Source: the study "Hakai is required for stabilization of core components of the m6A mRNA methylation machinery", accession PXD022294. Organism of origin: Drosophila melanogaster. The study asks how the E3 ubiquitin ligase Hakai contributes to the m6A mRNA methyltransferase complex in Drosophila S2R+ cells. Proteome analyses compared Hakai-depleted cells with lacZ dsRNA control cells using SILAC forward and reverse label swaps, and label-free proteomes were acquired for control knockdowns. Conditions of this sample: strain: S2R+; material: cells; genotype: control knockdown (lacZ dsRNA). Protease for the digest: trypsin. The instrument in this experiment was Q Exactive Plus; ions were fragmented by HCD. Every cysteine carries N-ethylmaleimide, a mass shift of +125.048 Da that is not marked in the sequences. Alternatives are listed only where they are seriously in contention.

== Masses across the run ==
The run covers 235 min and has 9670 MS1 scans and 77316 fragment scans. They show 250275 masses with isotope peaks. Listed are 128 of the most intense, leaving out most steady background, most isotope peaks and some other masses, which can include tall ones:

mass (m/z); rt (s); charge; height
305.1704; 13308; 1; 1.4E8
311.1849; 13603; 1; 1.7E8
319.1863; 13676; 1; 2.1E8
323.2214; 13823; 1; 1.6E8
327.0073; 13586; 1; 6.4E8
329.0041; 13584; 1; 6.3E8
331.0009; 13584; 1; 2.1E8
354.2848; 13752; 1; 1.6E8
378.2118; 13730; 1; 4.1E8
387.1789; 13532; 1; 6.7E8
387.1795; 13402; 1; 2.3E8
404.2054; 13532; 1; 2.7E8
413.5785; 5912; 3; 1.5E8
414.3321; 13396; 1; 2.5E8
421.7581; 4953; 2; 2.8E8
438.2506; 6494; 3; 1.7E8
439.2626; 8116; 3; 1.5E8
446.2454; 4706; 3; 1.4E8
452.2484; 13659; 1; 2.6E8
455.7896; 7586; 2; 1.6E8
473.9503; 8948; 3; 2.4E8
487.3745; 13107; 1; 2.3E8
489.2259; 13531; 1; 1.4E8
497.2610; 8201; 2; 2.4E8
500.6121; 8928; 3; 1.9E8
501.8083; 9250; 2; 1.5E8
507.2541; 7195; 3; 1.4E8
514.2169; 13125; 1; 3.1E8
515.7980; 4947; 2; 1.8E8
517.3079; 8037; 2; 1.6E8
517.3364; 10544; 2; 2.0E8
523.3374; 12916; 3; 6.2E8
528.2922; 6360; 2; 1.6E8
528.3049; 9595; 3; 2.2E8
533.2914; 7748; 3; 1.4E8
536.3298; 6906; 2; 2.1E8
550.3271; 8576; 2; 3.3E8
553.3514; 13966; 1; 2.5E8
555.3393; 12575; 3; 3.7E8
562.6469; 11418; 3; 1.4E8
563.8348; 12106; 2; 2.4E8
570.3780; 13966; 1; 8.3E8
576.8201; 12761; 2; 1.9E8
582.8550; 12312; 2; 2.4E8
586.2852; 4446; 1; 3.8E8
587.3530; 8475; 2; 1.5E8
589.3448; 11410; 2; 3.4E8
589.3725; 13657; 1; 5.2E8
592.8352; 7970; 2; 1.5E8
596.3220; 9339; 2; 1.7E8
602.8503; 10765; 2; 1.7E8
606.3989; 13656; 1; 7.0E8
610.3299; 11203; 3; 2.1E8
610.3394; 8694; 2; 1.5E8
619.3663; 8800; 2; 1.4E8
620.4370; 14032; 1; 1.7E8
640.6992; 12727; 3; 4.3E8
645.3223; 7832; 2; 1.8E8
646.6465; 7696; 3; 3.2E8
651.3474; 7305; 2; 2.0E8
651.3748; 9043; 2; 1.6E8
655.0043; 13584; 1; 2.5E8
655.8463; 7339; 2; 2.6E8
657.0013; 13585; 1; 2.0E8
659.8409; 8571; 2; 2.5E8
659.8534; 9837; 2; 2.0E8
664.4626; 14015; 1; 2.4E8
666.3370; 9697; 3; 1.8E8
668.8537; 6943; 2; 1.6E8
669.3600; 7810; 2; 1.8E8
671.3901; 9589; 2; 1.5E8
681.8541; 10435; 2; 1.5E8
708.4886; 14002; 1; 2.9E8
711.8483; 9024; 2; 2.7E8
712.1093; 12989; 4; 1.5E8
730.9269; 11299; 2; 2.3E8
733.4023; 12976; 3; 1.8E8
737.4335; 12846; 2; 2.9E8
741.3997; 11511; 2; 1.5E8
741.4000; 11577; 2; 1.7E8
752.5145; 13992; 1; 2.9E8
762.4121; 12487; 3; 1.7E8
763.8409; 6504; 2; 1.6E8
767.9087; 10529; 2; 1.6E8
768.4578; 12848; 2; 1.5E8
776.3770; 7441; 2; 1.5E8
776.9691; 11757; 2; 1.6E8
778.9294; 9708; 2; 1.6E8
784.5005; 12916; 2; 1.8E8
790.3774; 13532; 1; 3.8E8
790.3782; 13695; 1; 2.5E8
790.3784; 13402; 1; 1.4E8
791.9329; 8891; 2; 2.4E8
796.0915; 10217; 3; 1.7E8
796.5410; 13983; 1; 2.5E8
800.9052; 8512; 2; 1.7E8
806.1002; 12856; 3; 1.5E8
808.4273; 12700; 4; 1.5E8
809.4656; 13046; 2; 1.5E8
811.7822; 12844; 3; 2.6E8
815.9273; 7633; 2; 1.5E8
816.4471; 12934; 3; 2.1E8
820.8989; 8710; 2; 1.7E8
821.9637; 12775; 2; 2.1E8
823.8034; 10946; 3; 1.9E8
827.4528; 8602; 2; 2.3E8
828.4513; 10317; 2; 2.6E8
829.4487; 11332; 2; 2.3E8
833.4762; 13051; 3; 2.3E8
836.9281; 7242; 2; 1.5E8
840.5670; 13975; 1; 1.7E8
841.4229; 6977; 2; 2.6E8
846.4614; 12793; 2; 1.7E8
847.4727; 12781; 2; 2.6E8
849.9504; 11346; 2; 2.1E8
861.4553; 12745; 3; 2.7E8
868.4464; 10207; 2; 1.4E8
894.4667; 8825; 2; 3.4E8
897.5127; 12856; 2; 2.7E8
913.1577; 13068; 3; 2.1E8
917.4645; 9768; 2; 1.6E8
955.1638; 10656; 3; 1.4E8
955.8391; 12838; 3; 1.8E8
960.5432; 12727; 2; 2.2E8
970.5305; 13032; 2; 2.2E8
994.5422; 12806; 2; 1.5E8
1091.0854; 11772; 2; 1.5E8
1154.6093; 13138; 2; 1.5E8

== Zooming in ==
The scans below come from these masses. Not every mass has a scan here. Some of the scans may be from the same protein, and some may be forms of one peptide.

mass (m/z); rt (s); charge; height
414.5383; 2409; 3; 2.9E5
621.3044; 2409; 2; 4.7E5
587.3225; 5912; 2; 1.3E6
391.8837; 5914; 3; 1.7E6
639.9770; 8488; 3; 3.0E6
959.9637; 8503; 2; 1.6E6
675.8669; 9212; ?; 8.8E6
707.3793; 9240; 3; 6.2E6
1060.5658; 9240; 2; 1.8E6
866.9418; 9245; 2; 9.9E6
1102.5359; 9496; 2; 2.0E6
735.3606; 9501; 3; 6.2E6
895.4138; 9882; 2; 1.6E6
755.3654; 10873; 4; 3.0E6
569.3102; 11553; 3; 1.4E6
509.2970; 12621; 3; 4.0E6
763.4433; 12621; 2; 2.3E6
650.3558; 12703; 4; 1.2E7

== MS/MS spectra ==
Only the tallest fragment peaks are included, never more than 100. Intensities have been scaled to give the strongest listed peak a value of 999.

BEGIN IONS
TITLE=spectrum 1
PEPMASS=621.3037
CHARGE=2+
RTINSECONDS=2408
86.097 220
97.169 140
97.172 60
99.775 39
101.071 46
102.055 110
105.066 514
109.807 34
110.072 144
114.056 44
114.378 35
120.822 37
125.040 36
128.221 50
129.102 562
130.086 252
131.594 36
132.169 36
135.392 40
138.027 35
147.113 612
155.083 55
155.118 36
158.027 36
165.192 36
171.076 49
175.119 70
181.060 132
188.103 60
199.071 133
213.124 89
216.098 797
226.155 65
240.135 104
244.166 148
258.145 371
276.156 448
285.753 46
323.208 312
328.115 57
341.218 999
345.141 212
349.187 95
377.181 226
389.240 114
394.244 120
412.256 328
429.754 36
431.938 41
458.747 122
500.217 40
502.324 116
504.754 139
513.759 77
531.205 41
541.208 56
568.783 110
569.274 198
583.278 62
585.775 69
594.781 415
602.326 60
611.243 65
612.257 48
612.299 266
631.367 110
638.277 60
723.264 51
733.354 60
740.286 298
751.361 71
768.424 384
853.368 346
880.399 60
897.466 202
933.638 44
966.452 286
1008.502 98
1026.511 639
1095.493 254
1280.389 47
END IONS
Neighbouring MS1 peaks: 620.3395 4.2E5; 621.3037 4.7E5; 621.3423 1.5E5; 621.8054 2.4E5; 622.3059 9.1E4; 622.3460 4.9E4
Interpreted peaks: 147.113 y1 +K, 276.156 y2 +E, 389.240 y3 +I, 502.324 y4 +L, 631.367 y5 +E, 768.424 y6 +H, 897.466 y7 +E, 1026.511 y8 +E, 513.759 y8++, 216.098 b2 +SQ, 345.141 b3 +E, 611.243 b5 +EH, 740.286 b6 +E, 853.368 b7 +L, 966.452 b8 +I, 1095.493 b9 +E, 129.102 y1-H2O, 130.086 y1-NH3, 258.145 y2-H2O, 1008.502 y8-H2O, 504.754 y8-H2O++, 568.783 y9-H2O++, 569.274 y9-NH3++, 199.071 b2-NH3, 328.115 b3-NH3, 723.264 b6-NH3, 188.103 a2, 612.299 parent-H2O++, 86.097 immonium L/I, 101.071 immonium Q, 102.055 immonium E, 110.072 immonium H
Best candidate: SQEEHELIEK - very high, 99%

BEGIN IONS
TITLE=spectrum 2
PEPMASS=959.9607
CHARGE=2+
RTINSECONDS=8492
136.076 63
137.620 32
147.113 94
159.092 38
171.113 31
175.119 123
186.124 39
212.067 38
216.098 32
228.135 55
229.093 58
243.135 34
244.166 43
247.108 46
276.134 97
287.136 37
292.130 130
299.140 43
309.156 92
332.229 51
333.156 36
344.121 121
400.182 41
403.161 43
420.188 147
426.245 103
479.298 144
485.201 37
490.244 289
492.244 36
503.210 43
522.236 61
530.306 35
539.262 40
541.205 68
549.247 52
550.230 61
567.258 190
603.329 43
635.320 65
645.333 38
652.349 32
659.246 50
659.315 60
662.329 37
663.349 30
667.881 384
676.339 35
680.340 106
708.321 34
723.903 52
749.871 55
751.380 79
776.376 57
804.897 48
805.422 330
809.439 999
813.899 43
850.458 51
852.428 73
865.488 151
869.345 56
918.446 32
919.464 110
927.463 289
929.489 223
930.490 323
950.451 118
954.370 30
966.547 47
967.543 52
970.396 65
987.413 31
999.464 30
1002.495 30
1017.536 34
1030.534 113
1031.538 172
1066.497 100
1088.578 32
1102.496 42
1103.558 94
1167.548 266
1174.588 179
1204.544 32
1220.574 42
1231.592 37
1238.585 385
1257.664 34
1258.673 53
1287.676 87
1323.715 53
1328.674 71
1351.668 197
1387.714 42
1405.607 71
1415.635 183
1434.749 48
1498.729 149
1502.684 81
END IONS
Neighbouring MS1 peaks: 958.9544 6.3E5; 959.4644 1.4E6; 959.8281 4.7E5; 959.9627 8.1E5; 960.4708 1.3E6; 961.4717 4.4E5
Interpreted peaks: 147.113 y1 +K, 332.229 y3 +GK, 479.298 y4 +F, 805.422 y8, 919.464 y9 +N, 1066.497 y10 +M[Oxidation], 1167.548 y11 +T, 1238.585 y12 +A, 1351.668 y13 +L, 676.339 y13++, 1498.729 y14 +F, 749.871 y14++, 813.899 y15++ +Q, 292.130 b3 +SGF, 420.188 b4 +Q, 567.258 b5 +F, 680.340 b6 +L, 751.380 b7 +A, 852.428 b8 +T, 999.464 b9 +M[Oxidation], 1002.495 y10-CH4SO, 1174.588 y12-CH4SO, 1220.574 y12-H2O, 1287.676 y13-CH4SO, 1434.749 y14-CH4SO, 804.897 y15-H2O++, 403.161 b4-NH3, 549.247 b5-H2O, 550.230 b5-NH3, 662.329 b6-H2O, 539.262 a5, 652.349 a6, 927.463 parent-CH4SO++, 950.451 parent-H2O++, 333.156 internal-GFQ
Best candidate: SGFQFLATM[Oxidation]NPGGDFGKK selected as M+1 - very high, 99%

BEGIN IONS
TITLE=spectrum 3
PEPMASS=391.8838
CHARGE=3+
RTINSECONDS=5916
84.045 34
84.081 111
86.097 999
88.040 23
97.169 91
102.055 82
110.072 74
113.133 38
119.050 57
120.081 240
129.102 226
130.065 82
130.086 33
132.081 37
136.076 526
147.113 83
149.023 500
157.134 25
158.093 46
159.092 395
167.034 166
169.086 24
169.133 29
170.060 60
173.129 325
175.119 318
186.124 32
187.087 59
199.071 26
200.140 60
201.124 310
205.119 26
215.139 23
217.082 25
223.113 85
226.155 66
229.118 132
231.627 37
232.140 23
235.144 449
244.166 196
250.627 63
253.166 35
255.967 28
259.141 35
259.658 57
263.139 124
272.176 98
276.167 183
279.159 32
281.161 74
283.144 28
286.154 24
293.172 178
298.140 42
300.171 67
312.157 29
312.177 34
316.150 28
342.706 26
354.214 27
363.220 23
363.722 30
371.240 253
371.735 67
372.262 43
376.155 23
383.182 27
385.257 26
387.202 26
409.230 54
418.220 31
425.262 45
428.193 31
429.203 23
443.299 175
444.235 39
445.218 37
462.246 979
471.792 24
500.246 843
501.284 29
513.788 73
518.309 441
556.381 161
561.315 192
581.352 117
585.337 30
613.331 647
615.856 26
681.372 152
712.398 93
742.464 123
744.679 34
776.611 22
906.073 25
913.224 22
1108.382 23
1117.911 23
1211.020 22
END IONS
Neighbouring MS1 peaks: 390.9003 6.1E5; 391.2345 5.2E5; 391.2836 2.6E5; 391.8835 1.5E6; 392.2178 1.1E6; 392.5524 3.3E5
Interpreted peaks: 175.119 y1 +R, 276.167 y2 +T, 462.246 y3 +W, 231.627 y3++, 561.315 y4 +V, 281.161 y4++, 500.246 b4, 250.627 b4++, 613.331 b5 +I, 712.398 b6 +V, 158.093 y1-NH3, 259.141 y2-NH3, 444.235 y3-H2O, 445.218 y3-NH3, 223.113 y3-NH3++, 253.166 b2-NH3, 585.337 a5, 201.124 internal-DI-CO, 229.118 internal-DI, 286.154 internal-VW, 387.202 internal-VWT, 86.097 immonium L/I, 88.040 immonium D, 159.092 immonium W
Best candidate: LRDDIVWTR - very high, 99%

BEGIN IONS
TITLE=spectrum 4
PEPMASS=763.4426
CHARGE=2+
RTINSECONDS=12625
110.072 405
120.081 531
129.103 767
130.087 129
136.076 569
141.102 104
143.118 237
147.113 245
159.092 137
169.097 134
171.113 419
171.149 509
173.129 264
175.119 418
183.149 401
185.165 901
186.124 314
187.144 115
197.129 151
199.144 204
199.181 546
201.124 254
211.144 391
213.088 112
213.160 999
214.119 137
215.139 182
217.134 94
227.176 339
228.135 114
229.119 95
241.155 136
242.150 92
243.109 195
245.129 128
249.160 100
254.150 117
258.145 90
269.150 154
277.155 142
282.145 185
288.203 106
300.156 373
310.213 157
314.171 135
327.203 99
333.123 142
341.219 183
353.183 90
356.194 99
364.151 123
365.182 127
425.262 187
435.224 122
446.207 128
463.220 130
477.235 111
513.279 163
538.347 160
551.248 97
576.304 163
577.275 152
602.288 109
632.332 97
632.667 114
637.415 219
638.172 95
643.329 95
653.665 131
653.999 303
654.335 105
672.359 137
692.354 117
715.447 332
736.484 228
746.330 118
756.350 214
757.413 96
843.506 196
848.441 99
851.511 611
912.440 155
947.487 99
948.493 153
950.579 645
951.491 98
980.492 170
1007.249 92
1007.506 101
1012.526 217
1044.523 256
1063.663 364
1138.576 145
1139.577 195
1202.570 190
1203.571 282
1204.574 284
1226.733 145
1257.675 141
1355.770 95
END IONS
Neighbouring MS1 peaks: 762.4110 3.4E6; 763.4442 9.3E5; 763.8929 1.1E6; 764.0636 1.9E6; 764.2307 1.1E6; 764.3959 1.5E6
Interpreted peaks: 175.119 y1 +R, 288.203 y2 +I, 425.262 y3 +H, 538.347 y4 +L, 637.415 y5 +V, 736.484 y6 +V, 851.511 y7 +D, 950.579 y8 +V, 1063.663 y9 +L, 1226.733 y10 +Y, 1355.770 y11 +E, 171.113 b2 +VA, 300.156 b3 +E, 463.220 b4 +Y, 576.304 b5 +L, 282.145 b3-H2O, 143.118 a2, 435.224 a4, 314.171 internal-VDV, 364.151 internal-AEY, 477.235 internal-AEYL, 110.072 immonium H, 136.076 immonium Y
Best candidate: VAEYLVDVVLHIR - very high, 99%

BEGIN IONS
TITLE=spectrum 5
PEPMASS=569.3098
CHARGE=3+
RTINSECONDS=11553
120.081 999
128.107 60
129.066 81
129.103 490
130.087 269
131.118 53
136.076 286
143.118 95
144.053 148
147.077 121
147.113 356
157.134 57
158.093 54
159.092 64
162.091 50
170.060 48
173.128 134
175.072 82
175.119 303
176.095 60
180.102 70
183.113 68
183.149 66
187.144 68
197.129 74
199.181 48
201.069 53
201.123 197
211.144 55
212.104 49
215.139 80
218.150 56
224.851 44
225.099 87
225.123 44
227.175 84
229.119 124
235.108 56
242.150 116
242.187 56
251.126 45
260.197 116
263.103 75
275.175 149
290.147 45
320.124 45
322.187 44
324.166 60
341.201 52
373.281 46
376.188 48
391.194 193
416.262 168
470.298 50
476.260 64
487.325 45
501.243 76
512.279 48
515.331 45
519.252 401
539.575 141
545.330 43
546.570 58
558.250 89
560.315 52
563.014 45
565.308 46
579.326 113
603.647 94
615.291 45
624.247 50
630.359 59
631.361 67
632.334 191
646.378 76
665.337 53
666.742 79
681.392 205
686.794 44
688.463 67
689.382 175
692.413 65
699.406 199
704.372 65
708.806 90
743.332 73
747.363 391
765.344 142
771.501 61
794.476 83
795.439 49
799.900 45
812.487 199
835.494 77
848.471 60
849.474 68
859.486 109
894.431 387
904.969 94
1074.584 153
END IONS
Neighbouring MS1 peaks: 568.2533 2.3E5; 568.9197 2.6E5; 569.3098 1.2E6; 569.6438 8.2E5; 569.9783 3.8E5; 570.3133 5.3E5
Interpreted peaks: 175.119 y1 +R, 290.147 y2 +D, 391.194 y3 +T, 519.252 y4 +Q, 632.334 y5 +I, 747.363 y6 +D, 894.431 y7 +F, 242.187 b2 +KL, 470.298 b4 +DL, 699.406 b6 +QT, 812.487 b7 +L, 1074.584 b9 +FD, 158.093 y1-NH3, 501.243 y4-H2O, 251.126 y4-H2O++, 681.392 b6-H2O, 341.201 b6-H2O++, 794.476 b7-H2O, 376.188 internal-LFD, 120.081 immonium F
Best candidate: KLDLQTLFDIQTDR - very high, 99%

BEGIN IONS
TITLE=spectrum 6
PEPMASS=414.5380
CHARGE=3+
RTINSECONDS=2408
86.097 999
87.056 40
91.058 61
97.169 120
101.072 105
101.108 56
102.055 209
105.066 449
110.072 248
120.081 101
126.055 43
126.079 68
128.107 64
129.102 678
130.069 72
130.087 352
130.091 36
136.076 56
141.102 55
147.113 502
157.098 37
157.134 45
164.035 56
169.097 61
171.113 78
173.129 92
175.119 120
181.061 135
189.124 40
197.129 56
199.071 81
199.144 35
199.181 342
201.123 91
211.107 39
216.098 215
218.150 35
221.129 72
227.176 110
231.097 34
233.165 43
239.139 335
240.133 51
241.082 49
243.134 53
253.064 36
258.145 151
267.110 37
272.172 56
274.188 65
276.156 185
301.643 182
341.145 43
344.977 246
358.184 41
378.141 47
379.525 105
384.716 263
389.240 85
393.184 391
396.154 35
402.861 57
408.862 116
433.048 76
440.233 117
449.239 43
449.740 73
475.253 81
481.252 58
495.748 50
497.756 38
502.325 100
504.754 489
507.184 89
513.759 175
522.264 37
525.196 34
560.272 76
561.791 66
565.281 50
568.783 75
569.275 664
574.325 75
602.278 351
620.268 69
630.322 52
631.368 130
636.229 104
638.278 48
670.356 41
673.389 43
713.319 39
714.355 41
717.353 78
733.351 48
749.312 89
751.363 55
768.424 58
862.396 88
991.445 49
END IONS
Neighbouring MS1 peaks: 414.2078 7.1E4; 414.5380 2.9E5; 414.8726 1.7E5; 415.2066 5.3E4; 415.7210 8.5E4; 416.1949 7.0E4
Same neutral mass as scan 1, in a different charge state and at about the same time. The peaks in common include scan 1's b2, y1, y2, y3, y4, y5, y6 and y8++.
Interpreted peaks: 147.113 y1 +K, 276.156 y2 +E, 389.240 y3 +I, 502.325 y4 +L, 631.368 y5 +E, 768.424 y6 +H, 384.716 y6++, 449.239 y7++ +E, 513.759 y8++ +E, 216.098 b2 +SQ, 129.102 y1-H2O, 130.087 y1-NH3, 258.145 y2-H2O, 130.069 y2-NH3++, 440.233 y7-H2O++, 504.754 y8-H2O++, 568.783 y9-H2O++, 569.275 y9-NH3++, 199.071 b2-NH3, 408.862 parent-NH3+++, 199.181 internal-LI-CO, 227.176 internal-LI, 243.134 internal-EL, 267.110 internal-EH, 378.141 internal-EEH-H2O, 396.154 internal-EEH, 525.196 internal-EEHE, 86.097 immonium L/I, 101.072 immonium Q, 101.108 immonium K, 102.055 immonium E, 110.072 immonium H
Best candidate: SQEEHELIEK - very high, 99%

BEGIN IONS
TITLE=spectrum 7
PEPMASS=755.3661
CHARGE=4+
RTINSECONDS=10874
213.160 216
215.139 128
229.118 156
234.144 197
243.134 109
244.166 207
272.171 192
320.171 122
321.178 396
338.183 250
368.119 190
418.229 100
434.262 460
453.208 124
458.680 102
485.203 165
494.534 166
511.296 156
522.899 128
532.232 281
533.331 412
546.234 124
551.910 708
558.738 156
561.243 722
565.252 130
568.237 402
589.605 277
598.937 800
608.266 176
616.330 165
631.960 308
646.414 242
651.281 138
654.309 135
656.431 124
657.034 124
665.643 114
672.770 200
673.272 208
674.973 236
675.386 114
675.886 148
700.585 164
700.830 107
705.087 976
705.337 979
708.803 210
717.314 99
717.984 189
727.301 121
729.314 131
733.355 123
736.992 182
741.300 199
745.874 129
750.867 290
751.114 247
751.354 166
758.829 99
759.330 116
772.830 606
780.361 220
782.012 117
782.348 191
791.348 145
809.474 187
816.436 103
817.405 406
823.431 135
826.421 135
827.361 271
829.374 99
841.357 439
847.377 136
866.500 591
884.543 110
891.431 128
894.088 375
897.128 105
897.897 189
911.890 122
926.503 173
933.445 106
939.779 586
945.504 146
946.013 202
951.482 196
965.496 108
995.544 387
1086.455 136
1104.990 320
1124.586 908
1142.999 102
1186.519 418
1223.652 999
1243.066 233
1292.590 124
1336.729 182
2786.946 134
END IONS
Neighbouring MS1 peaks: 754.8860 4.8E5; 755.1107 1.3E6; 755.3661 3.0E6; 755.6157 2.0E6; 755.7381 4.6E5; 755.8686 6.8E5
Interpreted peaks: 234.144 y2 +SK, 321.178 y3 +S, 434.262 y4 +L, 533.331 y5 +V, 646.414 y6 +L, 809.474 y7 +Y, 866.500 y8 +G, 995.544 y9 +E, 1124.586 y10 +E, 1223.652 y11 +V, 1336.729 y12 +L, 951.482 y16++, 817.405 y20+++, 894.088 y22+++ +DD, 939.779 y23+++ +H, 705.087 y23++++, 733.355 y24++++ +L, 338.183 b3 +SLH, 453.208 b4 +D, 568.237 b5 +D, 558.738 b9++, 708.803 b11++ +WN, 772.830 b12++ +Q, 841.357 b13++ +H, 561.243 b13+++, 897.897 b14++ +L, 598.937 b14+++, 631.960 b15+++ +V, 674.973 b16+++ +E, 717.984 b17+++ +E, 1104.990 b18++ +G, 736.992 b18+++, 1186.519 b19++ +Y, 791.348 b19+++, 1243.066 b20++ +L, 1292.590 b21++ +V, 320.171 b3-H2O, 750.867 parent-NH3++++, 213.160 internal-LV, 229.118 internal-VE, 368.119 internal-HDD, 705.337 y23++++ iso1, 751.114 parent-NH3++++ iso1
Best candidate: SLHDDNRYDWNQHLVEEGYLVLSSK selected as M+1 - very high, 99%

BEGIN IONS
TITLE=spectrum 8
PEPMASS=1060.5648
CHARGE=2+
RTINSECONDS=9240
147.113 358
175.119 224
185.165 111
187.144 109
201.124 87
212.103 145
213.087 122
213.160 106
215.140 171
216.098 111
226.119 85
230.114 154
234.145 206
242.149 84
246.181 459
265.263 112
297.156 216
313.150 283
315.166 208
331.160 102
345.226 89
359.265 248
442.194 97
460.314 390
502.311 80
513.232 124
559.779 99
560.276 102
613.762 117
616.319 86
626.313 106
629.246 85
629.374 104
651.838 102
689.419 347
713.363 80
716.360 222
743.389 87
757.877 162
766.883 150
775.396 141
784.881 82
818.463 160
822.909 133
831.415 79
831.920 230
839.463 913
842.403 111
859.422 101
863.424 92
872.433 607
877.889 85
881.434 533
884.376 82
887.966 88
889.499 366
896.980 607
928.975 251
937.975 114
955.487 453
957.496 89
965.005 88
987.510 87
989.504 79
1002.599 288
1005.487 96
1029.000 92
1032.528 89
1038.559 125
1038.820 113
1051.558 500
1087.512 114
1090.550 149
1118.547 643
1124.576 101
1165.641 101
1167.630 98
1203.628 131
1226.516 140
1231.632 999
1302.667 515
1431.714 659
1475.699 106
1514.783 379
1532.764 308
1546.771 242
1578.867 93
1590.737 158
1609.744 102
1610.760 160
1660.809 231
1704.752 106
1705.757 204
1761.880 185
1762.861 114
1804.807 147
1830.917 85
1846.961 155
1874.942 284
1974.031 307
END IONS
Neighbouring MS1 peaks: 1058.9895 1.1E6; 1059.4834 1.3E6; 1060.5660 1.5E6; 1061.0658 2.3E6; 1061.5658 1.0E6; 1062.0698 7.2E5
Interpreted peaks: 147.113 y1 +K, 246.181 y2 +V, 359.265 y3 +L, 460.314 y4 +T, 689.419 y6 +TQ, 818.463 y7 +E, 889.499 y8 +A, 1165.641 y10 +YI, 839.463 y14++, 896.980 y15++ +D, 213.160 b2 +VL, 713.363 b6, 842.403 b7 +E, 955.487 b8 +L, 1118.547 b9 +Y, 559.779 b9++, 1231.632 b10 +I, 616.319 b10++, 1302.667 b11 +A, 651.838 b11++, 1431.714 b12 +E, 716.360 b12++, 1532.764 b13 +T, 766.883 b13++, 1660.809 b14 +Q, 1761.880 b15 +T, 881.434 b15++, 1874.942 b16 +L, 937.975 b16++, 1974.031 b17 +V, 987.510 b17++, 887.966 y15-H2O++, 757.877 b13-H2O++, 872.433 b15-H2O++, 928.975 b16-H2O++, 185.165 a2, 1090.550 a9, 1846.961 a16, 1051.558 parent-H2O++, 187.144 internal-TL-CO, 212.103 internal-TQ-H2O, 215.140 internal-TL, 230.114 internal-TQ, 313.150 internal-TQT-H2O, 331.160 internal-TQT, 560.276 b9++ iso1
Best candidate: VLDDNRELYIAETQTLVK - very high, 99%

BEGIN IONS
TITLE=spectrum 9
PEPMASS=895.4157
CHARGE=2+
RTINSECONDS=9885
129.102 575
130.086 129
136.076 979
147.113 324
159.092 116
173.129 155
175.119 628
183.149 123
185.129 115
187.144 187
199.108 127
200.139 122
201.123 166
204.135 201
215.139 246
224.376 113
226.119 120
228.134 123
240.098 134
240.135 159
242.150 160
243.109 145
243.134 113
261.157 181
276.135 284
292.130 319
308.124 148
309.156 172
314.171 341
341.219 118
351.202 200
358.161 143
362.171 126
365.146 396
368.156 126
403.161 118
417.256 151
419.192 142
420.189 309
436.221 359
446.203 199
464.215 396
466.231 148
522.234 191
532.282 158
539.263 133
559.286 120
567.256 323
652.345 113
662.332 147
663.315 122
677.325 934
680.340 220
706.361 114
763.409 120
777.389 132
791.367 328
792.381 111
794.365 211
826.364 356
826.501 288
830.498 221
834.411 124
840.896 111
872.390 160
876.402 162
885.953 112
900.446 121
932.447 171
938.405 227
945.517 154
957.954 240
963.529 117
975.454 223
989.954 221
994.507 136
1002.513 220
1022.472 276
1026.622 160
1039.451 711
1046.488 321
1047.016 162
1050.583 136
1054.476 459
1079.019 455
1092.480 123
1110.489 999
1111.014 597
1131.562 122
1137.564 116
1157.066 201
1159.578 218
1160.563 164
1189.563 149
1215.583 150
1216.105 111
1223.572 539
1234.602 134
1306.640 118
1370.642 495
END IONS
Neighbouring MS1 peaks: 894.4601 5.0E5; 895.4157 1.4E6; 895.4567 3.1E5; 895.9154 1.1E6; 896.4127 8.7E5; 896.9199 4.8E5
Interpreted peaks: 147.113 y1 +K, 204.135 y2 +G, 351.202 y3 +F, 466.231 y4 +D, 677.325 y7 +PGG, 791.367 y8 +N, 938.405 y9 +M[Oxidation], 1039.451 y10 +T, 1110.489 y11 +A, 1223.572 y12 +L, 1370.642 y13 +F, 292.130 b3 +SGF, 420.189 b4 +Q, 567.256 b5 +F, 680.340 b6 +L, 129.102 y1-H2O, 130.086 y1-NH3, 975.454 y10-CH4SO, 1046.488 y11-CH4SO, 1092.480 y11-H2O, 1159.578 y12-CH4SO, 1306.640 y13-CH4SO, 403.161 b4-NH3, 662.332 b6-H2O, 663.315 b6-NH3, 834.411 b8-H2O, 539.263 a5, 652.345 a6
Best candidate: SGFQFLATM[Oxidation]NPGGDFGK - very high, 99%

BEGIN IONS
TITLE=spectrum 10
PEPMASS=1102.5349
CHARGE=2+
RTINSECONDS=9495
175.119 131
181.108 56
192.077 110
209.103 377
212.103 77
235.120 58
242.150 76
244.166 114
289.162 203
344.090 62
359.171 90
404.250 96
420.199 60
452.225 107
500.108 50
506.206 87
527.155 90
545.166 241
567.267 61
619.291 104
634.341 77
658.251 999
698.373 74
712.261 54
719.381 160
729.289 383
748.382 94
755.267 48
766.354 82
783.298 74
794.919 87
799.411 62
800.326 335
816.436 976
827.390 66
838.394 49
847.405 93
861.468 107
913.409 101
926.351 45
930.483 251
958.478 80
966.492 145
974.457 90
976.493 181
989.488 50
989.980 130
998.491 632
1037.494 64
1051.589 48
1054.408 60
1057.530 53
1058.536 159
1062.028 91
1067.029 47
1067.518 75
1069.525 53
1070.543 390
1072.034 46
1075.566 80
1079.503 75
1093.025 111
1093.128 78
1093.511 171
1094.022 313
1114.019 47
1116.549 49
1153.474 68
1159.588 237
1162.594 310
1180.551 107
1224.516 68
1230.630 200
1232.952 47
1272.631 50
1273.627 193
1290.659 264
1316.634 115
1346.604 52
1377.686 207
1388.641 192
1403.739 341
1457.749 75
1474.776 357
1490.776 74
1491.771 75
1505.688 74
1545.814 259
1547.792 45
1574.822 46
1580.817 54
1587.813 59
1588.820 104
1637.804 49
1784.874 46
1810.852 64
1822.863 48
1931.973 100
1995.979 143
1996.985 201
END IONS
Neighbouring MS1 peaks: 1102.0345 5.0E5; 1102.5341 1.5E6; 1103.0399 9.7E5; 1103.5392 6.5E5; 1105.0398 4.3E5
Interpreted peaks: 175.119 y1 +R, 289.162 y3 +GG, 452.225 y4 +Y, 719.381 y7 +PGL, 816.436 y8 +P, 930.483 y9 +N, 1058.536 y10 +Q, 1159.588 y11 +T, 1230.630 y12 +A, 1377.686 y13 +F, 1490.776 y14 +L, 1637.804 y15 +M[Oxidation], 1784.874 y16 +F, 1995.979 y18 +PN, 998.491 y18++, 1067.029 y19++ +H, 209.103 b2 +AH, 420.199 b4 +PN, 567.267 b5 +F, 827.390 b7 +M[Oxidation]L, 974.457 b8 +F, 1388.641 b12, 799.411 y8-NH3, 1931.973 y18-CH4SO, 966.492 y18-CH4SO++, 989.488 y18-H2O++, 989.980 y18-NH3++, 181.108 a2, 1070.543 parent-CH4SO++, 1094.022 parent-NH3++, 359.171 internal-PNF, 506.206 internal-PNFM[Oxidation], 619.291 internal-PNFM[Oxidation]L, 766.354 internal-PNFM[Oxidation]LF, 1491.771 y14 iso1, 1996.985 y18 iso1
Best candidate: AHPNFM[Oxidation]LFATQNPPGLYGGR - very high, 99%

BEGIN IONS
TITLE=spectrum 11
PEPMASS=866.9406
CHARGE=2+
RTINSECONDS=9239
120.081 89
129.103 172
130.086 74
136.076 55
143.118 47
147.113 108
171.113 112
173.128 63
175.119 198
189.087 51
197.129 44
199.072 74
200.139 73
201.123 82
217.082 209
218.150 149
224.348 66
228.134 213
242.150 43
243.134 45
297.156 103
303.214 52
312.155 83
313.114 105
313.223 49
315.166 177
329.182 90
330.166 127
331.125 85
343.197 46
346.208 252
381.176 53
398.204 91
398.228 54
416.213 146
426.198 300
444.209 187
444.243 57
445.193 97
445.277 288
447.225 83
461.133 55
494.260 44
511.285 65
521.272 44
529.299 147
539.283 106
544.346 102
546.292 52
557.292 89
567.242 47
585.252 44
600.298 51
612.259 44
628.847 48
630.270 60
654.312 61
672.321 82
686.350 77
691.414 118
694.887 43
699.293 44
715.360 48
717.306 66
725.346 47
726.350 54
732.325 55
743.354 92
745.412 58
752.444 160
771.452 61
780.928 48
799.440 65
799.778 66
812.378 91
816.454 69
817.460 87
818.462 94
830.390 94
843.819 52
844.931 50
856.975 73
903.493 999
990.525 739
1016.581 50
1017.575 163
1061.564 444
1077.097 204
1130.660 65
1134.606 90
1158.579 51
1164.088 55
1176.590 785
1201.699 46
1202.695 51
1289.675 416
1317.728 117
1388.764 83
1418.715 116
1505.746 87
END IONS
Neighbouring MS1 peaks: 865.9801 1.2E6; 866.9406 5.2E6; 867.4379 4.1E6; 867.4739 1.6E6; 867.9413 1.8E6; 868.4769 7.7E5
Interpreted peaks: 147.113 y1 +K, 218.150 y2 +A, 346.208 y3 +Q, 445.277 y4 +V, 544.346 y5 +V, 691.414 y6 +F, 903.493 y8 +PD, 990.525 y9 +S, 1061.564 y10 +A, 1176.590 y11 +D, 1289.675 y12 +L, 1418.715 y13 +E, 1505.746 y14 +S, 228.134 b3 +GGI, 315.166 b4 +S, 444.209 b5 +E, 557.292 b6 +L, 672.321 b7 +D, 743.354 b8 +A, 830.390 b9 +S, 129.103 y1-H2O, 130.086 y1-NH3, 201.123 y2-NH3, 329.182 y3-NH3, 1158.579 y11-H2O, 297.156 b4-H2O, 426.198 b5-H2O, 539.283 b6-H2O, 654.312 b7-H2O, 725.346 b8-H2O, 812.378 b9-H2O, 200.139 a3, 416.213 a5, 529.299 a6, 715.360 a8, 143.118 internal-GI-CO, 171.113 internal-GI, 189.087 internal-SE-CO, 199.072 internal-SE-H2O, 217.082 internal-SE, 243.134 internal-EL, 312.155 internal-ISE-H2O, 330.166 internal-ISE, 445.193 internal-SELD, 686.350 internal-PDFVVQ, 120.081 immonium F
Best candidate: GGISELDASPDFVVQAK - very high, 99%

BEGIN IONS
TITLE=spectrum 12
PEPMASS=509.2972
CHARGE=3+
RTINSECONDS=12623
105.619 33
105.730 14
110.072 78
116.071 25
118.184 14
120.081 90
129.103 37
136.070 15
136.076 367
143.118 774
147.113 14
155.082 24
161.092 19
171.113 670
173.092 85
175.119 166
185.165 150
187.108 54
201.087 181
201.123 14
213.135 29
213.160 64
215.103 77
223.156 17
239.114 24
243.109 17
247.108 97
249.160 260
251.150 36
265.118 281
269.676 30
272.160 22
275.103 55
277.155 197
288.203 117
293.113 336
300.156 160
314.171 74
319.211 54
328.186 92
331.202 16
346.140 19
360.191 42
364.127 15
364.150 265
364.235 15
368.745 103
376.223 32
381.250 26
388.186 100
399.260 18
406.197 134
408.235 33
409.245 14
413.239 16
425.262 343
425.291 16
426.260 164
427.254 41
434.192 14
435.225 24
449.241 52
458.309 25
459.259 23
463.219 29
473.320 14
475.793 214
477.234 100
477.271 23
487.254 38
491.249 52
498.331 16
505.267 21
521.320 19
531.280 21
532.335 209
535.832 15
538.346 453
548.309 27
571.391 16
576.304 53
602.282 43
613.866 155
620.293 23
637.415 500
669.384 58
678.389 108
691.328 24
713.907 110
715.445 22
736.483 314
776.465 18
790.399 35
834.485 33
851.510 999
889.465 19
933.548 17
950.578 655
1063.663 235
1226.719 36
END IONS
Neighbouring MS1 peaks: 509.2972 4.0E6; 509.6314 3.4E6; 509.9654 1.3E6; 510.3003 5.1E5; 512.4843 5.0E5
The same neutral mass as scan 4, at another charge and at about the same time. Shared peaks include that scan's y3, y4, y5, y6, y7, y8, y9 and y10.
Interpreted peaks: 175.119 y1 +R, 288.203 y2 +I, 425.262 y3 +H, 213.135 y3++, 538.346 y4 +L, 269.676 y4++, 637.415 y5 +V, 319.211 y5++, 736.483 y6 +V, 368.745 y6++, 851.510 y7 +D, 426.260 y7++, 950.578 y8 +V, 475.793 y8++, 1063.663 y9 +L, 532.335 y9++, 1226.719 y10 +Y, 613.866 y10++, 678.389 y11++ +E, 713.907 y12++ +A, 171.113 b2 +VA, 300.156 b3 +E, 463.219 b4 +Y, 576.304 b5 +L, 790.399 b7 +VD, 889.465 b8 +V, 408.235 y3-NH3, 521.320 y4-NH3, 834.485 y7-NH3, 933.548 y8-NH3, 669.384 y11-H2O++, 143.118 a2, 272.160 a3, 435.225 a4, 548.309 a5, 173.092 internal-AE-CO, 185.165 internal-LV-CO, 187.108 internal-VD-CO, 201.087 internal-AE, 213.160 internal-LV, 215.103 internal-VD, 223.156 internal-LH-CO, 249.160 internal-YL-CO, 251.150 internal-LH, 265.118 internal-EY-CO, 275.103 internal-EY-H2O, 277.155 internal-YL, 293.113 internal-EY, 314.171 internal-VDV, 328.186 internal-LVD, 346.140 internal-AEY-H2O, 364.150 internal-AEY, 364.235 internal-LHI, 376.223 internal-YLV, 388.186 internal-EYL-H2O, 406.197 internal-EYL, 413.239 internal-VDVV, 427.254 internal-LVDV, 477.234 internal-AEYL, 491.249 internal-YLVD, 505.267 internal-EYLV, 110.072 immonium H, 136.076 immonium Y
Best candidate: VAEYLVDVVLHIR - very high, 99%

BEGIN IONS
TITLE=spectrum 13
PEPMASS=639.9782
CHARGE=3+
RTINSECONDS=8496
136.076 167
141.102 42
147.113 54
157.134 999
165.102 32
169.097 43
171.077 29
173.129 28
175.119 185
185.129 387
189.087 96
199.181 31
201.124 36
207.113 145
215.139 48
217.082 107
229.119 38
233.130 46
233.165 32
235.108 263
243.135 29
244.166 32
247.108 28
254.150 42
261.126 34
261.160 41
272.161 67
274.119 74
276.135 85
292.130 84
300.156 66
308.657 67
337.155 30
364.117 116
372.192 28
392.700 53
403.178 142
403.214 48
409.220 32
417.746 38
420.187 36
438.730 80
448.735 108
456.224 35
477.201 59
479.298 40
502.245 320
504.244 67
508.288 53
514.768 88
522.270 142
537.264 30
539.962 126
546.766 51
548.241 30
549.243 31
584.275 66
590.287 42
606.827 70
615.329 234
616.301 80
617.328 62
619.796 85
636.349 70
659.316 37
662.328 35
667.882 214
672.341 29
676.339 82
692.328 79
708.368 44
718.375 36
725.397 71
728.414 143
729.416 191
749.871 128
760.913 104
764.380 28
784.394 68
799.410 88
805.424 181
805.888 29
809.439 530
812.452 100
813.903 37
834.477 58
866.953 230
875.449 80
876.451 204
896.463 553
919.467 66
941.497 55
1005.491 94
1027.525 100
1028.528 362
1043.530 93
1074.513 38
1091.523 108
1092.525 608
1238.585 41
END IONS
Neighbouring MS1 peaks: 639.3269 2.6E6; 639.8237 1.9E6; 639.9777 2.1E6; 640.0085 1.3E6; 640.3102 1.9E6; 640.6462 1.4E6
Against scan 9, this peptide measures about 128.10 Da heavier. The peaks in common include that scan's b3, b4 and y1. Moved by the same mass: scan 9's y3 to 479.298 (y4 here), y7 to 805.424 (y8 here), y8 to 919.467 (y9 here), y11 to 1238.585 (y12 here).
Interpreted peaks: 147.113 y1 +K, 479.298 y4 +FGK, 708.368 y7 +GGD, 805.424 y8 +P, 403.214 y8++, 919.467 y9 +N, 584.275 y11++ +TM[Oxidation], 1238.585 y12 +A, 619.796 y12++, 676.339 y13++ +L, 749.871 y14++ +F, 813.903 y15++ +Q, 292.130 b3 +SGF, 420.187 b4 +Q, 274.119 b3-H2O, 549.243 b5-H2O, 662.328 b6-H2O
Best candidate: SGFQFLATM[Oxidation]NPGGDFGKK - high, 90%

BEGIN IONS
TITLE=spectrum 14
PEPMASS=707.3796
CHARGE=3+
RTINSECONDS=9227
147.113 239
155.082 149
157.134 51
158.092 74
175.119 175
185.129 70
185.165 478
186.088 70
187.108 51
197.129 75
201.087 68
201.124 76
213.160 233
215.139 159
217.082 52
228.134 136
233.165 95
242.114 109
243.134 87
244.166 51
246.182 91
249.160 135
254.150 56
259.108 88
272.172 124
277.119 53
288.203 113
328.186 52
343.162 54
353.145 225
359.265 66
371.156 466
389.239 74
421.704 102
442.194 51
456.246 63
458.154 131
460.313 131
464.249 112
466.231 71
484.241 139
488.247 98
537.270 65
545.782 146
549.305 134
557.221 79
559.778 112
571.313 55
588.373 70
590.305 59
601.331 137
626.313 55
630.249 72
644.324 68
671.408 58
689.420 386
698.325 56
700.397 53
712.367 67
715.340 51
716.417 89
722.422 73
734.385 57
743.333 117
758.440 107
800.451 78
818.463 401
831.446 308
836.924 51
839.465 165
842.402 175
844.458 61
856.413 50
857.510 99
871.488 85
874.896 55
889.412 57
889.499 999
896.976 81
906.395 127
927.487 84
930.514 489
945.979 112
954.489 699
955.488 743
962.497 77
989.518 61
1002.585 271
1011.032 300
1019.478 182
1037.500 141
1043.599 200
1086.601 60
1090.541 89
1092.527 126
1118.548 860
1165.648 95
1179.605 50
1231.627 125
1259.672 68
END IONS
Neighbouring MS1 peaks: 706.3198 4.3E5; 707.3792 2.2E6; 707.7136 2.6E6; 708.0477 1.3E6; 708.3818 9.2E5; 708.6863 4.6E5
Same neutral mass as scan 8, at another charge and at about the same time. Shared peaks include scan 8's y3, y4, y6, y7, y8, y10, y14++ and y15++.
Interpreted peaks: 147.113 y1 +K, 246.182 y2 +V, 359.265 y3 +L, 460.313 y4 +T, 588.373 y5 +Q, 689.420 y6 +T, 818.463 y7 +E, 889.499 y8 +A, 1002.585 y9 +I, 1165.648 y10 +Y, 839.465 y14++, 896.976 y15++ +D, 954.489 y16++ +D, 1011.032 y17++ +L, 213.160 b2 +VL, 328.186 b3 +D, 842.402 b7, 421.704 b7++, 955.488 b8 +L, 1118.548 b9 +Y, 559.778 b9++, 1231.627 b10 +I, 671.408 y6-H2O, 800.451 y7-H2O, 871.488 y8-H2O, 945.979 y16-NH3++, 185.165 a2, 927.487 a8, 157.134 internal-IA-CO, 185.129 internal-IA, 197.129 internal-TL-H2O, 201.087 internal-AE, 215.139 internal-TL, 243.134 internal-EL
Best candidate: VLDDNRELYIAETQTLVK - very high, 99%

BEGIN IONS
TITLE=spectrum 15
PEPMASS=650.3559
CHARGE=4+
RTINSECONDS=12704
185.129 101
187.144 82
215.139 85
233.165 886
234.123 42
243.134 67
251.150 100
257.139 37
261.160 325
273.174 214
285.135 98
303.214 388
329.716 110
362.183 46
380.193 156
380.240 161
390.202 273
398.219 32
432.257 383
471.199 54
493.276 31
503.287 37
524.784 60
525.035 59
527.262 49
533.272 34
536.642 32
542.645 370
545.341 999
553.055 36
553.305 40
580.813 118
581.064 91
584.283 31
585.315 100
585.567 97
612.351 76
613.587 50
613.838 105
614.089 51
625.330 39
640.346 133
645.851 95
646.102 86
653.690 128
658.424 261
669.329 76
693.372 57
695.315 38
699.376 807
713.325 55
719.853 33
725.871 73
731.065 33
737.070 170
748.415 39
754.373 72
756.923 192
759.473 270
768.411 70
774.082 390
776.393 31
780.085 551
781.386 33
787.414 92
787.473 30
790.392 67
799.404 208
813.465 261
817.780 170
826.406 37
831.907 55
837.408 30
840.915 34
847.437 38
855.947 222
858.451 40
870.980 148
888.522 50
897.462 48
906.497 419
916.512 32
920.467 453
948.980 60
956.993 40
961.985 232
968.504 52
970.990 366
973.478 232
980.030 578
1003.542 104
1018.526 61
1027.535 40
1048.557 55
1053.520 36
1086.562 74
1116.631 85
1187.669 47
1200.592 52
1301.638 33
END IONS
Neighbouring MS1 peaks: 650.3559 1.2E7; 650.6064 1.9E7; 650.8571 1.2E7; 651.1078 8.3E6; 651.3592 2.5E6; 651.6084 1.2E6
Interpreted peaks: 303.214 y2 +KR, 432.257 y3 +E, 545.341 y4 +L, 273.174 y4++, 658.424 y5 +I, 329.716 y5++, 759.473 y6 +T, 380.240 y6++, 888.522 y7 +E, 756.923 y12++, 813.465 y13++ +I, 542.645 y13+++, 870.980 y14++ +D, 906.497 y15++ +A, 980.030 y16++ +F, 653.690 y16+++, 1048.557 y17++ +H, 699.376 y17+++, 737.070 y18+++ +L, 553.055 y18++++, 780.085 y19+++ +E, 585.315 y19++++, 817.780 y20+++ +I, 613.587 y20++++, 261.160 b2 +FI, 390.202 b3 +E, 503.287 b4 +L, 640.346 b5 +H, 787.414 b6 +F, 858.451 b7 +A, 973.478 b8 +D, 1086.562 b9 +I, 799.404 b13++, 533.272 b13+++, 855.947 b14++ +L, 920.467 b15++ +E, 970.990 b16++ +T, 1027.535 b17++ +I, 748.415 y12-NH3++, 725.871 b12-H2O++, 790.392 b13-H2O++, 847.437 b14-NH3++, 961.985 b16-H2O++, 1018.526 b17-H2O++, 233.165 a2, 612.351 a5, 645.851 parent-H2O++++, 646.102 parent-NH3++++, 187.144 internal-TI-CO, 215.139 internal-TI, 243.134 internal-IE, 251.150 internal-LH, 257.139 internal-HF-CO, 285.135 internal-HF, 362.183 internal-ELH-H2O, 380.193 internal-ELH, 398.219 internal-LHF, 471.199 internal-HFAD, 493.276 internal-IELH, 527.262 internal-ELHF, 625.330 internal-PREEL, 754.373 internal-PREELE, 553.305 y18++++ iso1, 585.567 y19++++ iso1, 613.838 y20++++ iso1, 614.089 y20++++ iso2
Best candidate: FIELHFADIPREELETILEKR - very high, 99%
Likely also present: IALSEIDLLWK, charge 2, m/z 650.88; its peaks: 185.129 b2, 787.473 y6, 916.512 y7, 1003.542 y8, 1116.631 y9, 1187.669 y10

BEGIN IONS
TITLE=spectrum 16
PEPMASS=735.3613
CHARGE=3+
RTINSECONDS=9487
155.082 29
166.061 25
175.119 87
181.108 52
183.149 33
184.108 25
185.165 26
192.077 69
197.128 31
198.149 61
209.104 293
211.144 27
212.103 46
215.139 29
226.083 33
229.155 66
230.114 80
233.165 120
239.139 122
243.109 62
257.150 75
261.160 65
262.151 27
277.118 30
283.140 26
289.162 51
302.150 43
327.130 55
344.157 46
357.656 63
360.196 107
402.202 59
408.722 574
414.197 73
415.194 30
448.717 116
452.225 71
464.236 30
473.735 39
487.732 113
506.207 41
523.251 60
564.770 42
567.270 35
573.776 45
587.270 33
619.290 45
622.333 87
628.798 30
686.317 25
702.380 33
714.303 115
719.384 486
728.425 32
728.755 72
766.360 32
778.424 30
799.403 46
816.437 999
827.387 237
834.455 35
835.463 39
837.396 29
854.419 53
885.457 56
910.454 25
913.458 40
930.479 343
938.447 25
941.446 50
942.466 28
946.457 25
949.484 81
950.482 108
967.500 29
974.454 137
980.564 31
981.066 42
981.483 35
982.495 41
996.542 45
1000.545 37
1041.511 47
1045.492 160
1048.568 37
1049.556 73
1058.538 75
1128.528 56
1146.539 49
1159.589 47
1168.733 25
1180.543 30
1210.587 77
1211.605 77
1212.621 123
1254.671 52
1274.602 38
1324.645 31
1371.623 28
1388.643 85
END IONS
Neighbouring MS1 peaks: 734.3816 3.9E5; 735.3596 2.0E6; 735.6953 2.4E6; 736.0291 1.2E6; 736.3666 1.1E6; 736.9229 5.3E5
The same neutral mass as scan 10, in a different charge state and at about the same time. The peaks in common include scan 10's y1, y3, y4, y7, y8, y9, y10 and y11.
Interpreted peaks: 175.119 y1 +R, 289.162 y3 +GG, 452.225 y4 +Y, 622.333 y6 +GL, 719.384 y7 +P, 360.196 y7++, 816.437 y8 +P, 408.722 y8++, 930.479 y9 +N, 1058.538 y10 +Q, 1159.589 y11 +T, 209.104 b2 +AH, 567.270 b5 +PNF, 714.303 b6 +M[Oxidation], 357.656 b6++, 827.387 b7 +L, 414.197 b7++, 974.454 b8 +F, 487.732 b8++, 1045.492 b9 +A, 523.251 b9++, 1146.539 b10 +T, 573.776 b10++, 1274.602 b11 +Q, 1388.643 b12 +N, 799.403 y8-NH3, 913.458 y9-NH3, 1041.511 y10-NH3, 1212.621 y12-H2O, 941.446 y17-NH3++, 910.454 b8-CH4SO, 1128.528 b10-H2O, 564.770 b10-H2O++, 628.798 b11-H2O++, 1324.645 b12-CH4SO, 1371.623 b12-NH3, 686.317 b12-NH3++, 181.108 a2, 946.457 a8, 155.082 internal-PG, 184.108 internal-PN-CO, 212.103 internal-PN, 230.114 internal-TQ, 233.165 internal-LF-CO, 243.109 internal-QN, 261.160 internal-LF, 344.157 internal-TQN, 415.194 internal-ATQN, 506.207 internal-PNFM[Oxidation], 619.290 internal-PNFM[Oxidation]L, 766.360 internal-PNFM[Oxidation]LF
Best candidate: AHPNFM[Oxidation]LFATQNPPGLYGGR - very high, 99%

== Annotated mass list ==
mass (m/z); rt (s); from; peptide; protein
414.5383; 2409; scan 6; SQEEHELIEK; Midasin (A8DYB0)
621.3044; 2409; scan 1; SQEEHELIEK; Midasin (A8DYB0)
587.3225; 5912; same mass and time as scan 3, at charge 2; LRDDIVWTR; Midasin (A8DYB0)
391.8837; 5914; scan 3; LRDDIVWTR; Midasin (A8DYB0)
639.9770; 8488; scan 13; SGFQFLATM[Oxidation]NPGGDFGKK; Midasin (A8DYB0)
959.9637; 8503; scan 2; SGFQFLATM[Oxidation]NPGGDFGKK selected as M+1; Midasin (A8DYB0)
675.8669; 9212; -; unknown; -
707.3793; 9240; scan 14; VLDDNRELYIAETQTLVK; Midasin (A8DYB0)
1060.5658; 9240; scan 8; VLDDNRELYIAETQTLVK; Midasin (A8DYB0)
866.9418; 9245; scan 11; GGISELDASPDFVVQAK; Midasin (A8DYB0)
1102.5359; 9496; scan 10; AHPNFM[Oxidation]LFATQNPPGLYGGR; Midasin (A8DYB0)
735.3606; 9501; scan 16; AHPNFM[Oxidation]LFATQNPPGLYGGR; Midasin (A8DYB0)
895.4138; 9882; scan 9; SGFQFLATM[Oxidation]NPGGDFGK; Midasin (A8DYB0)
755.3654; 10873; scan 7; SLHDDNRYDWNQHLVEEGYLVLSSK selected as M+1; Midasin (A8DYB0)
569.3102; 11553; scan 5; KLDLQTLFDIQTDR; Midasin (A8DYB0)
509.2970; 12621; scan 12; VAEYLVDVVLHIR; Midasin (A8DYB0)
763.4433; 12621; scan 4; VAEYLVDVVLHIR; Midasin (A8DYB0)
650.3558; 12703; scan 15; FIELHFADIPREELETILEKR; Midasin (A8DYB0)

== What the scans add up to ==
- Scans 1, 2, 3, 4, 5, 6, 7, 8, 9, 10, 11, 12, 13, 14, 15 and 16: 11 peptides of Midasin (Dmel\CG13185, A8DYB0). These scans cover residues 1235-1272, 1283-1303, 1351-1375, 1378-1387, 1396-1409, 1428-1436, 1559-1593 and 1641-1653 of its 5526 residues.